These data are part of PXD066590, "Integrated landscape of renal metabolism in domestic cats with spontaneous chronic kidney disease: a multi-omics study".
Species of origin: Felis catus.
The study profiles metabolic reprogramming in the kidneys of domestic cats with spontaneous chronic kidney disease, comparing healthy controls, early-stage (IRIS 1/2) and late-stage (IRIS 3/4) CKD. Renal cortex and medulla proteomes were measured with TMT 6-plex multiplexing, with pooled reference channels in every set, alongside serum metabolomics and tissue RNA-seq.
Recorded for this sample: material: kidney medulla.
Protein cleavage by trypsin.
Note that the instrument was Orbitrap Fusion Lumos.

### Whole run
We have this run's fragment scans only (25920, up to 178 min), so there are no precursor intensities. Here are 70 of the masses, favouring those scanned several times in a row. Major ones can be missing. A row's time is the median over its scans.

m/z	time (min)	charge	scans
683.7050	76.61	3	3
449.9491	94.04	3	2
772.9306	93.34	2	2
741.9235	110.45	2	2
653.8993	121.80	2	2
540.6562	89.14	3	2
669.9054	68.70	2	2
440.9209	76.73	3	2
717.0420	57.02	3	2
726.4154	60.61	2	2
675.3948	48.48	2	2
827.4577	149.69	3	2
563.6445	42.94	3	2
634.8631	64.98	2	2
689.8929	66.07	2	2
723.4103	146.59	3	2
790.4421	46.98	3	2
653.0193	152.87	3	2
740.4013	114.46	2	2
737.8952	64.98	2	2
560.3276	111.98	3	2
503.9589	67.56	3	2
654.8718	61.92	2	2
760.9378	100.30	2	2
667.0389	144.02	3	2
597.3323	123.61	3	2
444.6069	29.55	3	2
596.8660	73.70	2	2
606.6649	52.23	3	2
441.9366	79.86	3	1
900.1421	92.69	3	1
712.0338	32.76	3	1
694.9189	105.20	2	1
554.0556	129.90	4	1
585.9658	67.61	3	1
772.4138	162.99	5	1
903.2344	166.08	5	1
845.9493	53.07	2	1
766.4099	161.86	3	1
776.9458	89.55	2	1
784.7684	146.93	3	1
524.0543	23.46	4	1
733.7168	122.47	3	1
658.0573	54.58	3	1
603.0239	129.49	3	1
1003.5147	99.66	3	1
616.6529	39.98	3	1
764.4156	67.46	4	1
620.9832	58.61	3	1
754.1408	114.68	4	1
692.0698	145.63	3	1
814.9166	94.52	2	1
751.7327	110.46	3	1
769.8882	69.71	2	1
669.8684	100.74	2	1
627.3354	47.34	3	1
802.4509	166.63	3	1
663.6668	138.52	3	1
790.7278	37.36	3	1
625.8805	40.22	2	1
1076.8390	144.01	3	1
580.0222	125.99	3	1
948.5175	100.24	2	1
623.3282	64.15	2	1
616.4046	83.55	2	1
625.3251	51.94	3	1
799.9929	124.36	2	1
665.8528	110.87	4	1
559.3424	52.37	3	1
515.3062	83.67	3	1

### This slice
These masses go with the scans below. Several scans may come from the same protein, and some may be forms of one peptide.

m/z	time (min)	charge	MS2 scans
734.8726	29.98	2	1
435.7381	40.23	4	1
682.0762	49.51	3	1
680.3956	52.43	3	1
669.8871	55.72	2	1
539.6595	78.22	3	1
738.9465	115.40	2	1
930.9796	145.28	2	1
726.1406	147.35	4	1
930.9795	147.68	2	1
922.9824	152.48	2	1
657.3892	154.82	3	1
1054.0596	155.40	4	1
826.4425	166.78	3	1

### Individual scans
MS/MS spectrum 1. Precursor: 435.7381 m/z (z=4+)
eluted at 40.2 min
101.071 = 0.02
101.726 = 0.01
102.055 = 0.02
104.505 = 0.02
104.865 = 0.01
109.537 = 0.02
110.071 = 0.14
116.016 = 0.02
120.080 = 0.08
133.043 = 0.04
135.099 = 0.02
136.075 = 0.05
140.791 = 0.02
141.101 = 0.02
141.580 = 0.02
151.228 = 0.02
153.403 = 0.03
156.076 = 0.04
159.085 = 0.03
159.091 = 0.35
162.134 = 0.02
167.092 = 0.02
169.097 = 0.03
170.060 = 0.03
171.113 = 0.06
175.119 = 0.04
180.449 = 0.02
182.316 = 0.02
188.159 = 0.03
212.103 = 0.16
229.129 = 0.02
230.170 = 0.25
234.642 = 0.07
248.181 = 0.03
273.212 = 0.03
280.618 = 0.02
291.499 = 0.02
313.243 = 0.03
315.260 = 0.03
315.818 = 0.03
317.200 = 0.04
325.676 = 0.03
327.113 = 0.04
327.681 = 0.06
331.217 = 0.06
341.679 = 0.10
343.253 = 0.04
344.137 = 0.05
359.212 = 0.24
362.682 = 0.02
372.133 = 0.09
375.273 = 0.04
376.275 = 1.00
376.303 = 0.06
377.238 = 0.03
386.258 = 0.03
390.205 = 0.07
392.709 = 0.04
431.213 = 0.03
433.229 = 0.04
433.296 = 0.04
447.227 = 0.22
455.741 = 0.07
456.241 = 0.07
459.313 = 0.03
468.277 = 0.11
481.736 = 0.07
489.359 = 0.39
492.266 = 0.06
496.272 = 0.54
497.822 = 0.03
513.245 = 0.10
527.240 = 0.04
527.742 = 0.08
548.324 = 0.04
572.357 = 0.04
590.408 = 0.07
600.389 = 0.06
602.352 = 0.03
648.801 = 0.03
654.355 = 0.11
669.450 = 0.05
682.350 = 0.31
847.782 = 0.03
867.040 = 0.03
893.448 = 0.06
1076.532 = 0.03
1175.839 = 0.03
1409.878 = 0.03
Matched peaks: 376.28: y1 +K[TMT6plex] | 489.36: y2 +I | 590.41: y3 +T | 359.21: b1 +[TMT6plex]-E | 496.27: b2 +H | 682.35: b3 +W | 341.68: b3^2 | 390.21: b4^2 +P | 893.45: b5 +N | 447.23: b5^2 | 527.24: b6^2 +C[Carbamidomethyl] | 669.45: y4-18 | 331.22: a1 | 468.28: a2 | 654.36: a3 | 212.10: internal-PN | 372.13: internal-PNC[Carbamidomethyl] | 102.06: immonium E | 110.07: immonium H | 133.04: immonium C(cam) | 159.09: immonium W | 230.17: whole tag
What it could be: {"[TMT6plex]-EHWPNC[Carbamidomethyl]PTIK[TMT6plex]": "99%"}
From: Cathepsin B (CTSB, A0ABI7WT34)

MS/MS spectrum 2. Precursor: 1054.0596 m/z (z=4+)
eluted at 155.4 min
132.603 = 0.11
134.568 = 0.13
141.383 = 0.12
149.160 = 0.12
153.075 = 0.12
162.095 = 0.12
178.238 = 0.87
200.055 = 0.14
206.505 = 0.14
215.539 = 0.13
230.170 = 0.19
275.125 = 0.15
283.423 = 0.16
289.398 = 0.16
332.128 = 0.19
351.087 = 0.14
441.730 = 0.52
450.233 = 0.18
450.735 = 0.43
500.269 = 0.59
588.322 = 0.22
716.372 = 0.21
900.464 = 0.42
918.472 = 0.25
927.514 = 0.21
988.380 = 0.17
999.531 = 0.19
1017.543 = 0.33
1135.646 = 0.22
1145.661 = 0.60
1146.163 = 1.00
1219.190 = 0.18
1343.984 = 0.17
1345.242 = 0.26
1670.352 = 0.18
Matched peaks: 1135.65: y9 | 1145.66: y17^2 | 1219.19: y18^2 +M[Oxidation] | 588.32: b4 | 716.37: b6 +AG | 918.47: b8 +TT | 1017.54: b9 +V | 900.46: b8-18 | 999.53: b9-18 | 332.13: internal-MEA | 230.17: whole tag | 1146.16: y17^2 iso1
What it could be: {"[TMT6plex]-GTEAAGTTVMEAIPMSM[Oxidation]PPTIQFNK[TMT6plex]PFVIILYDR": "25%", "[TMT6plex]-GTEAAGTTVMEAIPM[Oxidation]SMPPTIQFNK[TMT6plex]PFVIILYDR": "20%", "[TMT6plex]-GTEAAGTTVM[Oxidation]EAIPMSMPPTIQFNK[TMT6plex]PFVIILYDR": "15%"}
Too few site-determining ions to place the modification firmly.
From: Serpin domain-containing protein (SERPINA4, A0ABI7Y024), if the peptide is right

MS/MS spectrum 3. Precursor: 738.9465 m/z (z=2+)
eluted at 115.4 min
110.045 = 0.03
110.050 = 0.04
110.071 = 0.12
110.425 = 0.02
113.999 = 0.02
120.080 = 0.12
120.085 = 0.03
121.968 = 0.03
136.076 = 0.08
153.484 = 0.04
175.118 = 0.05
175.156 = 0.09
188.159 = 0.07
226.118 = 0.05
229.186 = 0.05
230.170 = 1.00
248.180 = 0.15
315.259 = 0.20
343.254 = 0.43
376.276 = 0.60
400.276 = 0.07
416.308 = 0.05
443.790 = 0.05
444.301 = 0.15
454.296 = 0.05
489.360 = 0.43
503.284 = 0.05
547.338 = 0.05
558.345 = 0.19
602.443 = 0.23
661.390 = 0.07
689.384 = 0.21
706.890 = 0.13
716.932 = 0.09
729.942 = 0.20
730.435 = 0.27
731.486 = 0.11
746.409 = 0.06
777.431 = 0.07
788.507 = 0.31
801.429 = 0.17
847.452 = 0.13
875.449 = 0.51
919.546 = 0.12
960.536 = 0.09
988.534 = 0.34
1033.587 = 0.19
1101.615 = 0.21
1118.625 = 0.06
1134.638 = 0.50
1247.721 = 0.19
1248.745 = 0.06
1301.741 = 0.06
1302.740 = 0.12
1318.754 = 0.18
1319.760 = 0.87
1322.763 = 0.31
Matched peaks: 376.28: y1 +K[TMT6plex] | 489.36: y2 +L | 788.51: y5 +AEV | 919.55: y6 +M | 558.35: b4 | 689.38: b5 +M | 988.53: b8 +AEV | 1101.62: b9 +L | 661.39: a5 | 960.54: a8 | 729.94: prec-18^2 | 730.44: prec-17^2 | 230.17: whole tag
What it could be: {"[TMT6plex]-AAVSMAEVLK[TMT6plex]": "35%"}
From: Maestro heat like repeat family member 8 (MROH8, A0ABI8AIR3), if the peptide is right

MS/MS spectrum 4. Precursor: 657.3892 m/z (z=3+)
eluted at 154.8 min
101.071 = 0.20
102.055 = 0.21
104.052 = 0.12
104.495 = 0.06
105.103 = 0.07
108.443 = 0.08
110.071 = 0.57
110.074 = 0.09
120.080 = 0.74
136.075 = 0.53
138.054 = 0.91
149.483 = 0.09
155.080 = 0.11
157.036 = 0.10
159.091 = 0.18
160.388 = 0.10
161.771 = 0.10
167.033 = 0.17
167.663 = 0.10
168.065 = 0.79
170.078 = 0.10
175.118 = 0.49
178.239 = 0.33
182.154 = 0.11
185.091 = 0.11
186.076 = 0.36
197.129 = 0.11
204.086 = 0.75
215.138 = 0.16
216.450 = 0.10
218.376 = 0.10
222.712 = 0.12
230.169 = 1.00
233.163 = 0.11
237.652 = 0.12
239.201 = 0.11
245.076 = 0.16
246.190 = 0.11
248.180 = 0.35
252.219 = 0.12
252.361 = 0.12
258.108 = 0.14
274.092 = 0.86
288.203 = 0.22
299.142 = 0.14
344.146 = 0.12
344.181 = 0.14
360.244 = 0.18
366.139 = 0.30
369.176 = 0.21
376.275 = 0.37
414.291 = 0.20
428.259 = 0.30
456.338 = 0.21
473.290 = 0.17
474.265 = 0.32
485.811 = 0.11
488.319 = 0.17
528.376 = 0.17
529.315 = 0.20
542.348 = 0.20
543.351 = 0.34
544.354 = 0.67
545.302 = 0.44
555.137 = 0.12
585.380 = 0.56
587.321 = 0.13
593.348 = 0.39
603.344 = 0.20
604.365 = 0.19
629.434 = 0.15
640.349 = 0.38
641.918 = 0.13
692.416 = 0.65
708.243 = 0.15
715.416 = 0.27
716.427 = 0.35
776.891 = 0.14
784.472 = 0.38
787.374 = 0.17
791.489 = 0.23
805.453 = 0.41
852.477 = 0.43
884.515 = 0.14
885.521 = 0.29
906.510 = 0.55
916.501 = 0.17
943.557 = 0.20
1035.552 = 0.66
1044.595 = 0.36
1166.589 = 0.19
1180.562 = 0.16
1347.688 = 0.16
Matched peaks: 175.12: y1 +R | 488.32: y4 +LLS | 603.34: y5 +D | 716.43: y6 +I | 943.56: y9 +GGI | 1044.60: y10 +T | 456.34: b2 +[TMT6plex]-LL | 585.38: b3 +E | 784.47: b5 +AQ | 805.45: y16-18^2 | 101.07: immonium Q | 102.06: immonium E | 230.17: whole tag
What it could be: {"[TMT6plex]-LLEAQAATGGIIDLLSR": "90%"}
From: SH3 domain-containing protein (EVPL, A0ABI8AH94)
Probably mixed in: [TMT6plex]-VYTVVDEMFLAGEIR (3+, m/z 657.69): 288.20: y2 | 474.27: y4 | 545.30: y5 | 593.35: b3 | 692.42: b4 | 791.49: b5 | 906.51: b6 | 1035.55: b7 | 1166.59: b8 | 1180.56: y10

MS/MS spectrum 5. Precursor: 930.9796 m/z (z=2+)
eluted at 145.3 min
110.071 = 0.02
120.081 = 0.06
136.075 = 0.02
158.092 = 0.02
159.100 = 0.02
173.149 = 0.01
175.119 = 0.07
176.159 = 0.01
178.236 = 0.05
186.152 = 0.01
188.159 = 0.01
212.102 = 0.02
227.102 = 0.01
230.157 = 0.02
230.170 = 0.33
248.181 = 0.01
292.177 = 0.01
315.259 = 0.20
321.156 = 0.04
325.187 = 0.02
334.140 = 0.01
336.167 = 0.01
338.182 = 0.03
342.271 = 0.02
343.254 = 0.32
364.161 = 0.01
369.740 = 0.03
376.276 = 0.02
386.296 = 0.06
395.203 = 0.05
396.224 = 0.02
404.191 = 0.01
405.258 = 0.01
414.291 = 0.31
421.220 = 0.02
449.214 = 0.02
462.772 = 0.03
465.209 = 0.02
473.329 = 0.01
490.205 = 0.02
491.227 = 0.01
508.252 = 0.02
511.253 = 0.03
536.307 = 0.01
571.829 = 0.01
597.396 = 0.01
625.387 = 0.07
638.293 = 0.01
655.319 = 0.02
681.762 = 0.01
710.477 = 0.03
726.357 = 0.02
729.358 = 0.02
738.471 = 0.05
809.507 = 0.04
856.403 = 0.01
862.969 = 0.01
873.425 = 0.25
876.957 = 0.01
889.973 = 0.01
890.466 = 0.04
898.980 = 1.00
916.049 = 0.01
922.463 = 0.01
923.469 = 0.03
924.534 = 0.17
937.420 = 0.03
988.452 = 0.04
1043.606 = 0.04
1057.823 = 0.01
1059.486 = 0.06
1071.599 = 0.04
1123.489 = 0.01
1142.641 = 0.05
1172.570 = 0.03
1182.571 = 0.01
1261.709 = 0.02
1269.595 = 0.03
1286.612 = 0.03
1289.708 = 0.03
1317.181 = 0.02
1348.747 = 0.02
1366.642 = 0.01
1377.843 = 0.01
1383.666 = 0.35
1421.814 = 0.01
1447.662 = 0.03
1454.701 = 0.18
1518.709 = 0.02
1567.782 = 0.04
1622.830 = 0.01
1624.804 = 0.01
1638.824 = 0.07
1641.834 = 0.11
Matched peaks: 175.12: y1 +R | 338.18: y2 +Y | 937.42: y7 | 1123.49: y9 +AD | 1447.66: y12 +PNL | 1518.71: y13 +A | 343.25: b1 +[TMT6plex]-I | 414.29: b2 +A | 625.39: b4 +PN | 738.47: b5 +L | 809.51: b6 +A | 924.53: b7 +D | 1071.60: b8 +F | 1142.64: b9 +A | 1289.71: b10 +F | 158.09: y1-17 | 321.16: y2-17 | 421.22: y3-64 | 508.25: y4-64 | 655.32: y5-64 | 726.36: y6-64 | 873.43: y7-64 | 988.45: y8-64 | 1059.49: y9-64 | 1172.57: y10-64 | 1286.61: y11-64 | 1383.67: y12-64 | 1454.70: y13-64 | 1622.83: b13-64 | 315.26: a1 | 386.30: a2 | 597.40: a4 | 710.48: a5 | 1043.61: a8 | 1261.71: a10 | 898.98: prec-64^2 | 922.46: prec-17^2 | 325.19: internal-PNL | 334.14: internal-ADF | 396.22: internal-APNL | 511.25: internal-PNLAD | 120.08: immonium F | 136.08: immonium Y | 230.17: whole tag
What it could be: {"[TMT6plex]-IAPNLADFAFSM[Oxidation]YR": "99%"}
From: Serpin domain-containing protein (SERPINA4, A0ABI7Y024)

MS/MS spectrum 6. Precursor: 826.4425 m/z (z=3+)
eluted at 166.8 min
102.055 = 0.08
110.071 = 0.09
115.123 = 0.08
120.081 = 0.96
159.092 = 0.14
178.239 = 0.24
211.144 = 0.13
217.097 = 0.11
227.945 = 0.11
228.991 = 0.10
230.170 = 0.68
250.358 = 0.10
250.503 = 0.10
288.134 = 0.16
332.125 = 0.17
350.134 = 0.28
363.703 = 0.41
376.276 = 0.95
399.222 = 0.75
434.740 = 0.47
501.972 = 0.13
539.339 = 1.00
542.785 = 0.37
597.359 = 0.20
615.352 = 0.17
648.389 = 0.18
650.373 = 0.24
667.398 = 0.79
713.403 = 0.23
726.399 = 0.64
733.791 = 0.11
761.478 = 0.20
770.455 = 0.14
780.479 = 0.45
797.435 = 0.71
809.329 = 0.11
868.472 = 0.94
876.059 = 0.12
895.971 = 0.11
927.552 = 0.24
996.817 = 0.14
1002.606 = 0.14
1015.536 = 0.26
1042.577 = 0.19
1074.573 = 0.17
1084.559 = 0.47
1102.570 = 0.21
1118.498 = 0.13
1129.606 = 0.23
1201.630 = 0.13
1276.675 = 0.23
Matched peaks: 376.28: y1 +K[TMT6plex] | 539.34: y2 +Y | 667.40: y3 +Q | 780.48: y4 +L | 927.55: y5 +F | 1042.58: y6 +D | 1129.61: y7 +S | 1276.68: y8 +F | 597.36: b4 | 726.40: b5 +E | 797.44: b6 +A | 868.47: b7 +A | 1015.54: b8 +F | 1102.57: b9 +S | 1201.63: b10 +V | 650.37: y3-17 | 1084.56: b9-18 | 1074.57: a9 | 332.13: internal-FSD-18 | 350.13: internal-FSD | 102.06: immonium E | 120.08: immonium F | 230.17: whole tag
What it could be: {"[TMT6plex]-NGPVEAAFSVFSDFLQYK[TMT6plex]": "99%"}
From: Cathepsin B (CTSB, A0ABI7WT34)

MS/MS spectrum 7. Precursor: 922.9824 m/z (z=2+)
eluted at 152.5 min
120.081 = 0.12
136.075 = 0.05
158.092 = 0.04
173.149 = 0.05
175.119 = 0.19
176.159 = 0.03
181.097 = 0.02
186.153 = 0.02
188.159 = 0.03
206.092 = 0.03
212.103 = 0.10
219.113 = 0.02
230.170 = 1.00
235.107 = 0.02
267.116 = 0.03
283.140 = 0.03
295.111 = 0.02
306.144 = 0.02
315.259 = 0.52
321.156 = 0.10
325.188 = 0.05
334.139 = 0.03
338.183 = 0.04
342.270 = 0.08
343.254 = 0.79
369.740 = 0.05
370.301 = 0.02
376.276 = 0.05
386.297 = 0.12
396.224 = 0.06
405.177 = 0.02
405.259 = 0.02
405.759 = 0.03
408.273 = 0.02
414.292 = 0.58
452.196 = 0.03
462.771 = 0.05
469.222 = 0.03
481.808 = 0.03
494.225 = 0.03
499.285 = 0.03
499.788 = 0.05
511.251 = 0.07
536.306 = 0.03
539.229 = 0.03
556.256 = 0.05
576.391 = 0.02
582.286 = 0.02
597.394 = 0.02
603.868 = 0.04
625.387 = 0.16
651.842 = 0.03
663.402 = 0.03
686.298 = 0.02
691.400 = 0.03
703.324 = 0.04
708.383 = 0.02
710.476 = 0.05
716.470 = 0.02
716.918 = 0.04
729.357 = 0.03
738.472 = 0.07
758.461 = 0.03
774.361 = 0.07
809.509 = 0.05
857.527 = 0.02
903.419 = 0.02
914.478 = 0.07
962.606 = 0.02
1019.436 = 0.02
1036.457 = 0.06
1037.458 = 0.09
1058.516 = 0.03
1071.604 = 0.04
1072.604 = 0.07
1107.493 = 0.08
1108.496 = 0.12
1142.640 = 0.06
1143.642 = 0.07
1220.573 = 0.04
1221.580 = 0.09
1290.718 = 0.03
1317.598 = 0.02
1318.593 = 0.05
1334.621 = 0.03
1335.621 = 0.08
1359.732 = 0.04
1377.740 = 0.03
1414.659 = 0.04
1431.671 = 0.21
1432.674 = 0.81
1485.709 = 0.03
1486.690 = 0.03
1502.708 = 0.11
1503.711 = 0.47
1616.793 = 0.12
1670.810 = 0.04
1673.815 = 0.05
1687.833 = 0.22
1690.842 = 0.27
Compared with scan 5, the neutral mass is about 15.99 Da lighter. The peaks in common include that scan's b2, b4, b5, b6, b8, b9, y1 and y2. Shifted by that mass: that scan's y9 to 1107.49, y12 to 1431.67, y13 to 1502.71.
Matched peaks: 175.12: y1 +R | 338.18: y2 +Y | 469.22: y3 +M | 556.26: y4 +S | 703.32: y5 +F | 774.36: y6 +A | 1036.46: y8 +DF | 1107.49: y9 +A | 1220.57: y10 +L | 1334.62: y11 +N | 1431.67: y12 +P | 1502.71: y13 +A | 343.25: b1 +[TMT6plex]-I | 414.29: b2 +A | 625.39: b4 +PN | 738.47: b5 +L | 809.51: b6 +A | 1071.60: b8 +DF | 1142.64: b9 +A | 158.09: y1-17 | 321.16: y2-17 | 452.20: y3-17 | 539.23: y4-17 | 686.30: y5-17 | 903.42: y7-18 | 1019.44: y8-17 | 1317.60: y11-17 | 1414.66: y12-17 | 315.26: a1 | 386.30: a2 | 597.39: a4 | 710.48: a5 | 212.10: internal-PN | 219.11: internal-FA | 235.11: internal-FS | 267.12: internal-MY-28 | 283.14: internal-APN | 295.11: internal-MY | 306.14: internal-AFS | 325.19: internal-PNL | 334.14: internal-ADF | 396.22: internal-APNL | 405.18: internal-ADFA | 511.25: internal-PNLAD | 120.08: immonium F | 136.08: immonium Y | 230.17: whole tag | 1143.64: b9 iso1
What it could be: {"[TMT6plex]-IAPNLADFAFSMYR": "99%"}
From: Serpin domain-containing protein (SERPINA4, A0ABI7Y024)

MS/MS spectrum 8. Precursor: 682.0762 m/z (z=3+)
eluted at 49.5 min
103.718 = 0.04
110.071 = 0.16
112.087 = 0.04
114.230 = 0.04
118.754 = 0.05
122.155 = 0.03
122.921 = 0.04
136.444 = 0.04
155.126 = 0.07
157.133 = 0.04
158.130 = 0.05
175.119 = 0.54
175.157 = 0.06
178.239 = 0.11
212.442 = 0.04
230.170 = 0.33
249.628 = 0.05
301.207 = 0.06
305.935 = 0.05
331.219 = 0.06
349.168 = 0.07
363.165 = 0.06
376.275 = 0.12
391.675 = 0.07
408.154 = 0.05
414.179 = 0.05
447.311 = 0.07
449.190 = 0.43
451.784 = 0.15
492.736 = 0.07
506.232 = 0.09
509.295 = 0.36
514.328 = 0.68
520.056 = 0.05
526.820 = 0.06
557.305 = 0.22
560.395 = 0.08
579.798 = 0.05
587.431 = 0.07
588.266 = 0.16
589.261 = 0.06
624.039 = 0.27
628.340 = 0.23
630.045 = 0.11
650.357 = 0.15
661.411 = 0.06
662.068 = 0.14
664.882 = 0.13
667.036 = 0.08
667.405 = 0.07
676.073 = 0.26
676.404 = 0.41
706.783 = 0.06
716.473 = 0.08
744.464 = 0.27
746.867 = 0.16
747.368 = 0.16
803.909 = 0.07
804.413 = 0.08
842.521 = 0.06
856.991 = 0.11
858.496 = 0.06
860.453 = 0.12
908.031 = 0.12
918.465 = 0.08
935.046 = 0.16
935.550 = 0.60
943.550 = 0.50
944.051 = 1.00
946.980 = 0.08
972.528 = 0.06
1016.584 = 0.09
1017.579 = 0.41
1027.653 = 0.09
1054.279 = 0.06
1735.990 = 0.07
Matched peaks: 175.12: y1 +R | 557.31: y5 | 1027.65: y7 +LK[TMT6plex] | 514.33: y7^2 | 664.88: y9^2 +WD | 587.43: b1 +[TMT6plex]-K[TMT6plex] | 716.47: b2 +E | 451.78: b3^2 +W | 1017.58: b4 +D | 509.30: b4^2 | 744.46: b6^2 +LK[TMT6plex] | 842.52: b8^2 +PV | 935.55: b10^2 +AD | 676.07: prec-18^3 | 676.40: prec-17^3 | 112.09: immonium R-17 | 230.17: whole tag
What it could be: {"[TMT6plex]-K[TMT6plex]EWDLK[TMT6plex]PVADR": "99%"}
From: Multifunctional fusion protein (ALDH4A1, A0ABI7YPM2)

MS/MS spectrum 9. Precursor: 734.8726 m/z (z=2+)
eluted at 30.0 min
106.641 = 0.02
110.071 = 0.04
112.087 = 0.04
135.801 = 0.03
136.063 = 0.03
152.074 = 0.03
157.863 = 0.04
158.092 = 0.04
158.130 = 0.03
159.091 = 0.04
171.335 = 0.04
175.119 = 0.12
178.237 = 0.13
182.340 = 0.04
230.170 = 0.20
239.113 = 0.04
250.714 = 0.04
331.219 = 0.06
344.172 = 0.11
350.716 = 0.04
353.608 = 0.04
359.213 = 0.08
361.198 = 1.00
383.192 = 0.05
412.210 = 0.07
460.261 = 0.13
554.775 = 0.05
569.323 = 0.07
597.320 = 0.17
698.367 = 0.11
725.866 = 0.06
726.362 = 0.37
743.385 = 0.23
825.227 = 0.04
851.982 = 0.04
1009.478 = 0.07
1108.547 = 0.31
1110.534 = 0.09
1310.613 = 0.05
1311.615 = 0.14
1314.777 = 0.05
Matched peaks: 175.12: y1 +R | 361.20: y2 +W | 743.39: y6 | 1009.48: y8 +HE | 1110.53: y9 +T | 359.21: b1 +[TMT6plex]-E | 460.26: b2 +T | 597.32: b3 +H | 726.36: b4 +E | 412.21: b5^2 +P | 1108.55: b8 +LGD | 554.78: b8^2 | 158.09: y1-17 | 344.17: y2-17 | 331.22: a1 | 569.32: a3 | 698.37: a4 | 725.87: prec-18^2 | 239.11: internal-TH | 383.19: internal-PLGD | 110.07: immonium H | 112.09: immonium R-17 | 159.09: immonium W | 230.17: whole tag
What it could be: {"[TMT6plex]-ETHEPLGDWR": "99%"}
From: Multifunctional fusion protein (ALDH4A1, A0ABI7YPM2)

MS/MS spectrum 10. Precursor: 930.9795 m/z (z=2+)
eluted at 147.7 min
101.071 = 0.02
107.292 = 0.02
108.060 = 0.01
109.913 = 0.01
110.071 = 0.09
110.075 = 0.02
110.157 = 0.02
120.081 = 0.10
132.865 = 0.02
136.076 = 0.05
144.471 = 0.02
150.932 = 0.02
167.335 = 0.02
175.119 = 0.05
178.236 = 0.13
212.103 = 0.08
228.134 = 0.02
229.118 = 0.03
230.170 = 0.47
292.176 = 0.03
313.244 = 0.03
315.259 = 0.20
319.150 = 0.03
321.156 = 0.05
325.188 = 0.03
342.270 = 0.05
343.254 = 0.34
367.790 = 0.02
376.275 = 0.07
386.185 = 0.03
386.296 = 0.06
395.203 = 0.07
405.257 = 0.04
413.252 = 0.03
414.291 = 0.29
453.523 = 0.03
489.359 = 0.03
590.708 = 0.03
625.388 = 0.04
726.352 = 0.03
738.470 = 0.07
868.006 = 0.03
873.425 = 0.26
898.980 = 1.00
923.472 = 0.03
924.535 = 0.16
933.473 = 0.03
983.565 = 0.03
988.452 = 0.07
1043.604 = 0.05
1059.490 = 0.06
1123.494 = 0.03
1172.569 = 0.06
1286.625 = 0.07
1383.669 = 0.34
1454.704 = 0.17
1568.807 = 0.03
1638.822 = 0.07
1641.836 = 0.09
The same precursor as scan 5, but 2 min later. Shared peaks include that scan's b1, b2, b4, b5, b7, y1 and y9.
Matched peaks: 175.12: y1 +R | 1123.49: y9 | 343.25: b1 +[TMT6plex]-I | 414.29: b2 +A | 625.39: b4 +PN | 738.47: b5 +L | 924.54: b7 +AD | 321.16: y2-17 | 726.35: y6-64 | 873.43: y7-64 | 988.45: y8-64 | 1059.49: y9-64 | 1172.57: y10-64 | 1286.63: y11-64 | 1383.67: y12-64 | 1454.70: y13-64 | 315.26: a1 | 386.30: a2 | 898.98: prec-64^2 | 325.19: internal-PNL | 120.08: immonium F | 136.08: immonium Y | 230.17: whole tag
What it could be: {"[TMT6plex]-IAPNLADFAFSM[Oxidation]YR": "90%"}
From: Serpin domain-containing protein (SERPINA4, A0ABI7Y024)

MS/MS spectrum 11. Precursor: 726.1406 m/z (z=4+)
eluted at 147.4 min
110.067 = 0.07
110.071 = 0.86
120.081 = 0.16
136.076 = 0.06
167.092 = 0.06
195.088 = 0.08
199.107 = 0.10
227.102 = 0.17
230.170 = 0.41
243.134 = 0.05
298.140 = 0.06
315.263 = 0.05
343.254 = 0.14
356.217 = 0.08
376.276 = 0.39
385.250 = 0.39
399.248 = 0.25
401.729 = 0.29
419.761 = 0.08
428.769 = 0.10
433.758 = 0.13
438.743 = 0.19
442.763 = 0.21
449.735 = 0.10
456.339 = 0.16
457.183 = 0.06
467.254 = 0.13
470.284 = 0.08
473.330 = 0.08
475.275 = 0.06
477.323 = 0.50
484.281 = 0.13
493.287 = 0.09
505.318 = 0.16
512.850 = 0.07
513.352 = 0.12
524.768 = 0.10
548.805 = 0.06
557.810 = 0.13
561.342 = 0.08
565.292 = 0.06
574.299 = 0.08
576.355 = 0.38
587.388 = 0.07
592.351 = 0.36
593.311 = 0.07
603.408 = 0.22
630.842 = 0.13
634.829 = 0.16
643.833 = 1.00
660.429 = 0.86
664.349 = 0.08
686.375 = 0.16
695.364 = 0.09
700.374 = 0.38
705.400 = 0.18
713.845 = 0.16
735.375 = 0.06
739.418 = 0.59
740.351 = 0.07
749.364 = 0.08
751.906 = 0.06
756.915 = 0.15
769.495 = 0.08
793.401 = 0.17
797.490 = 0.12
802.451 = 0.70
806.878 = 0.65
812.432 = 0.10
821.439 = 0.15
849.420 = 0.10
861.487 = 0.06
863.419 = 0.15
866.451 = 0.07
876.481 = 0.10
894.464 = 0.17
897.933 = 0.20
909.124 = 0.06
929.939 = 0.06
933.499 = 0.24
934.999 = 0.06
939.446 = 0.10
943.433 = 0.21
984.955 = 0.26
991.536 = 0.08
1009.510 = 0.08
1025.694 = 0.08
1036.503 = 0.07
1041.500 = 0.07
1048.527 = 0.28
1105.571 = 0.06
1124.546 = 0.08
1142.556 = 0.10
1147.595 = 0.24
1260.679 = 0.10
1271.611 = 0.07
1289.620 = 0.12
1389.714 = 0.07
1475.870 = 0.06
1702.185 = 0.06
Matched peaks: 376.28: y1 +K[TMT6plex] | 477.32: y2 +T | 592.35: y3 +D | 739.42: y4 +F | 876.48: y5 +H | 438.74: y5^2 | 933.50: y6 +G | 467.25: y6^2 | 1048.53: y7 +D | 524.77: y7^2 | 1147.60: y8 +V | 574.30: y8^2 | 1260.68: y9 +L | 630.84: y9^2 | 1389.71: y10 +E | 695.36: y10^2 | 751.91: y11^2 +L | 894.46: y14^2 +GDI | 1009.51: y16^2 +TE | 343.25: b1 +[TMT6plex]-L | 456.34: b2 +L | 603.41: b3 +F | 660.43: b4 +G | 797.49: b5 +H | 399.25: b5^2 | 442.76: b6^2 +S | 493.29: b7^2 +T | 557.81: b8^2 +E | 643.83: b10^2 +GD | 700.37: b11^2 +I | 756.92: b12^2 +L | 821.44: b13^2 +E | 565.29: y8-18^2 | 433.76: b6-18^2 | 484.28: b7-18^2 | 548.81: b8-18^2 | 634.83: b10-18^2 | 812.43: b13-18^2 | 315.26: a1 | 769.50: a5 | 167.09: internal-GH-28 | 195.09: internal-GH | 243.13: internal-LE | 356.22: internal-ILE | 457.18: internal-DGHF | 110.07: immonium H | 120.08: immonium F | 230.17: whole tag
What it could be: {"[TMT6plex]-LLFGHSTEGDILELVDGHFDTK[TMT6plex]": "99%"}
From: Enolase-phosphatase E1 (OTUD1, A0ABI7Z127)

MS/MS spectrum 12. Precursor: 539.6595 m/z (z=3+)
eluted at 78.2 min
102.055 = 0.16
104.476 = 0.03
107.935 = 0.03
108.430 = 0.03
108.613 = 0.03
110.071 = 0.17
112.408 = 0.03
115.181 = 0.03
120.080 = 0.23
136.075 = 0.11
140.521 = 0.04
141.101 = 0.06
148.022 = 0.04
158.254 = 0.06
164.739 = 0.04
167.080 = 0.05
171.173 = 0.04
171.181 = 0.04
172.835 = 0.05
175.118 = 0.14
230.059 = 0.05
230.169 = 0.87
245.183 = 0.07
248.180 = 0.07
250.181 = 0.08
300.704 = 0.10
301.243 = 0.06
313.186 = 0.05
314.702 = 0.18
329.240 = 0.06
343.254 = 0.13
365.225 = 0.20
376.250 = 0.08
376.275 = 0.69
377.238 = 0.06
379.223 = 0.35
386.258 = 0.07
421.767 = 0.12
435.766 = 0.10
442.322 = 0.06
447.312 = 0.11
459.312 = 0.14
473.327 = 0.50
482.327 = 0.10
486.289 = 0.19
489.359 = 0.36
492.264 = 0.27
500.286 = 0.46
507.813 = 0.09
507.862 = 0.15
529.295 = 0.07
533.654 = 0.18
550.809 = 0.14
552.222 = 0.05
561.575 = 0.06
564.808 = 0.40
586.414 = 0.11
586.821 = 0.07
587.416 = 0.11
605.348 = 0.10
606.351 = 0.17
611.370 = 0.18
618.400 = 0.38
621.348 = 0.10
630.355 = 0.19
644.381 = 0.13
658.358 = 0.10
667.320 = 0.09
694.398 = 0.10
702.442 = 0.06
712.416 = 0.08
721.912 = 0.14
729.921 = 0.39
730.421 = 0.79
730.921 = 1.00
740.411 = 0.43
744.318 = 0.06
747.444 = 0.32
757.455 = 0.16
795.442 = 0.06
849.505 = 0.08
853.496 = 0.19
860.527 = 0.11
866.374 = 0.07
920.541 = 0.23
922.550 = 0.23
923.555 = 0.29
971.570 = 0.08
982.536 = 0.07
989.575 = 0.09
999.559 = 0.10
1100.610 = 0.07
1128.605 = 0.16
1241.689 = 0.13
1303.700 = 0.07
Matched peaks: 376.28: y1 +K[TMT6plex] | 489.36: y2 +L | 245.18: y2^2 | 618.40: y3 +E | 747.44: y4 +E | 860.53: y5 +I | 989.58: y6 +E | 343.25: b1 +[TMT6plex]-L | 250.18: b2^2 +R | 314.70: b3^2 +E | 379.22: b4^2 +E | 435.77: b5^2 +I | 999.56: b6 +E | 500.29: b6^2 | 1128.61: b7 +E | 564.81: b7^2 | 1241.69: b8 +L | 621.35: b8^2 | 730.42: y4-17 | 421.77: y5-18^2 | 971.57: y6-18 | 486.29: y6-18^2 | 1100.61: y7-18 | 550.81: y7-18^2 | 482.33: b2-17 | 611.37: b3-17 | 740.41: b4-17 | 853.50: b5-17 | 982.54: b6-17 | 533.65: prec-18^3 | 102.06: immonium E | 230.17: whole tag
What it could be: {"[TMT6plex]-LREEIEELK[TMT6plex]": "99%"}
From: General vesicular transport factor p115 (USO1, A0ABI7X9N0)

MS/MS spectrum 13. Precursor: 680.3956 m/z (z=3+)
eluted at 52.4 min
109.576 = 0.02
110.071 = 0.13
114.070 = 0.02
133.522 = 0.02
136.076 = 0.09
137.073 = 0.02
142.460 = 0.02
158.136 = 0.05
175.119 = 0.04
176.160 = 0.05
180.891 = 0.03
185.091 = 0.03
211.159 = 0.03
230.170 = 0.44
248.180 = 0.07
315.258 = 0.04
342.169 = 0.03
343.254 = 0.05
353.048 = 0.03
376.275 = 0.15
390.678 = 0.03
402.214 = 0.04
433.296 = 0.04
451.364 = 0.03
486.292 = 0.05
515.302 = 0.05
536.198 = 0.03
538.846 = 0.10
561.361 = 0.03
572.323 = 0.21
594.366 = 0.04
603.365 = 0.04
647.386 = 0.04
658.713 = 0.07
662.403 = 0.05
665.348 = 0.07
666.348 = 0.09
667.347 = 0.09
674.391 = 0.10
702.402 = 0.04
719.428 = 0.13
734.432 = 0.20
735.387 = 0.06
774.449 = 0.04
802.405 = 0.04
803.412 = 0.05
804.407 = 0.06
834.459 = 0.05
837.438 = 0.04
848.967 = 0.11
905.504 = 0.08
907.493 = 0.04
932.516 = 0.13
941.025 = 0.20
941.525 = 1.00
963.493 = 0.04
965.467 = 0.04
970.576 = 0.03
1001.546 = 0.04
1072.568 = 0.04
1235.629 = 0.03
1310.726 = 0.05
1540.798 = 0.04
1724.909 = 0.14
Matched peaks: 376.28: y1 +K[TMT6plex] | 433.30: y2 +G | 561.36: y3 +Q | 662.40: y4 +T | 719.43: y5 +G | 538.85: y6^2 +K[TMT6plex] | 603.37: y7^2 +E | 734.43: y9^2 +YV | 848.97: y11^2 +ND | 343.25: b1 +[TMT6plex]-I | 572.32: b3 +ND | 735.39: b4 +Y | 834.46: b5 +V | 963.49: b6 +E | 702.40: y5-17 | 594.37: y7-18^2 | 315.26: a1 | 674.39: prec-18^3 | 136.08: immonium Y | 230.17: whole tag
What it could be: {"[TMT6plex]-INDYVEK[TMT6plex]GTQGK[TMT6plex]": "99%"}
From: Serpin domain-containing protein (SERPINA4, A0ABI7Y024)
Probably mixed in: [TMT6plex]-GDLLEGANAYHC[Carbamidomethyl]EK[TMT6plex] (3+, m/z 679.02): 515.30: b3 | 665.35: y3 | 802.41: y4 | 965.47: y5

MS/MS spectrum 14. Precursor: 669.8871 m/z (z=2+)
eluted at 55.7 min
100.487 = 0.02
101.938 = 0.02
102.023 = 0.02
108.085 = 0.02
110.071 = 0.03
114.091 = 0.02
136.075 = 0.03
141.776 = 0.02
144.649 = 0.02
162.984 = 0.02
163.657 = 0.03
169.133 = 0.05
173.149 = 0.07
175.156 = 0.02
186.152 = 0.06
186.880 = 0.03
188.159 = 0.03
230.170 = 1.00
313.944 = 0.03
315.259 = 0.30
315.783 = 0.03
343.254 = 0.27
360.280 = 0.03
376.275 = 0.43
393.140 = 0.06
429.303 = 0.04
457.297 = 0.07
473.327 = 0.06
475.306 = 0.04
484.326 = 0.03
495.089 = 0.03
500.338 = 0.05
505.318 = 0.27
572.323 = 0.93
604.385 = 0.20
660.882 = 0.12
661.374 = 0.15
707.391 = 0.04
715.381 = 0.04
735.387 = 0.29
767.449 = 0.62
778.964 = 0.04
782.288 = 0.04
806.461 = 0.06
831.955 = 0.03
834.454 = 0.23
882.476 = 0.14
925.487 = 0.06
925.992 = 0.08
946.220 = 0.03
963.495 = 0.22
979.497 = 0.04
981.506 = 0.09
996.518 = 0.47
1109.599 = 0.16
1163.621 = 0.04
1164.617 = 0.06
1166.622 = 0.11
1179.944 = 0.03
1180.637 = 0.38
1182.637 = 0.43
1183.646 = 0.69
Relative to scan 13, the neutral mass is about 700.41 Da lighter. Recurring here: scan 13's b1, b3, b4, b5, b6 and y1.
Matched peaks: 376.28: y1 +K[TMT6plex] | 505.32: y2 +E | 604.39: y3 +V | 767.45: y4 +Y | 882.48: y5 +D | 996.52: y6 +N | 343.25: b1 +[TMT6plex]-I | 457.30: b2 +N | 572.32: b3 +D | 735.39: b4 +Y | 834.45: b5 +V | 963.50: b6 +E | 979.50: y6-17 | 315.26: a1 | 429.30: a2 | 707.39: a4 | 806.46: a5 | 660.88: prec-18^2 | 661.37: prec-17^2 | 393.14: internal-NDY | 136.08: immonium Y | 230.17: whole tag
What it could be: {"[TMT6plex]-INDYVEK[TMT6plex]": "99%"}
From: Serpin domain-containing protein (SERPINA4, A0ABI7Y024)

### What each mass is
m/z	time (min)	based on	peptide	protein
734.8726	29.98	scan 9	[TMT6plex]-ETHEPLGDWR	ALDH4A1
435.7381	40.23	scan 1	[TMT6plex]-EHWPNC[Carbamidomethyl]PTIK[TMT6plex]	CTSB
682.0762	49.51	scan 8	[TMT6plex]-K[TMT6plex]EWDLK[TMT6plex]PVADR	ALDH4A1
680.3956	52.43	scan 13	[TMT6plex]-INDYVEK[TMT6plex]GTQGK[TMT6plex]	SERPINA4
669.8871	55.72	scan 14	[TMT6plex]-INDYVEK[TMT6plex]	SERPINA4
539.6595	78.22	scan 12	[TMT6plex]-LREEIEELK[TMT6plex]	USO1
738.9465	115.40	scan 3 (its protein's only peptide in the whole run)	[TMT6plex]-AAVSMAEVLK[TMT6plex] (only a guess)	MROH8, if the peptide is right (rests on one peptide)
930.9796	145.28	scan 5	[TMT6plex]-IAPNLADFAFSM[Oxidation]YR	SERPINA4
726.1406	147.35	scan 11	[TMT6plex]-LLFGHSTEGDILELVDGHFDTK[TMT6plex]	OTUD1
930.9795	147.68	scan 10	[TMT6plex]-IAPNLADFAFSM[Oxidation]YR	SERPINA4
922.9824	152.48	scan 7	[TMT6plex]-IAPNLADFAFSMYR	SERPINA4
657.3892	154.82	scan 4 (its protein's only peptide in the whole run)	[TMT6plex]-LLEAQAATGGIIDLLSR	EVPL (rests on one peptide)
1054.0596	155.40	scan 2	[TMT6plex]-GTEAAGTTVMEAIPMSM[Oxidation]PPTIQFNK[TMT6plex]PFVIILYDR (only a guess)	SERPINA4, if the peptide is right
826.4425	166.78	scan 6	[TMT6plex]-NGPVEAAFSVFSDFLQYK[TMT6plex]	CTSB

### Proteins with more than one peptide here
- Scans 1 and 6: 2 peptides of Cathepsin B (CTSB, A0ABI7WT34). These scans cover residues 88-97 and 246-263 of its 339 residues.
- Scans 5, 7, 10, 13 and 14: 3 peptides of Serpin domain-containing protein (SERPINA4, A0ABI7Y024). These scans cover residues 117-130 and 248-259 of its 500 residues. Scan 2 may belong here too.
- Scans 8 and 9: 2 peptides of Multifunctional fusion protein (ALDH4A1, A0ABI7YPM2). These scans cover residues 114-124 and 549-558 of its 607 residues.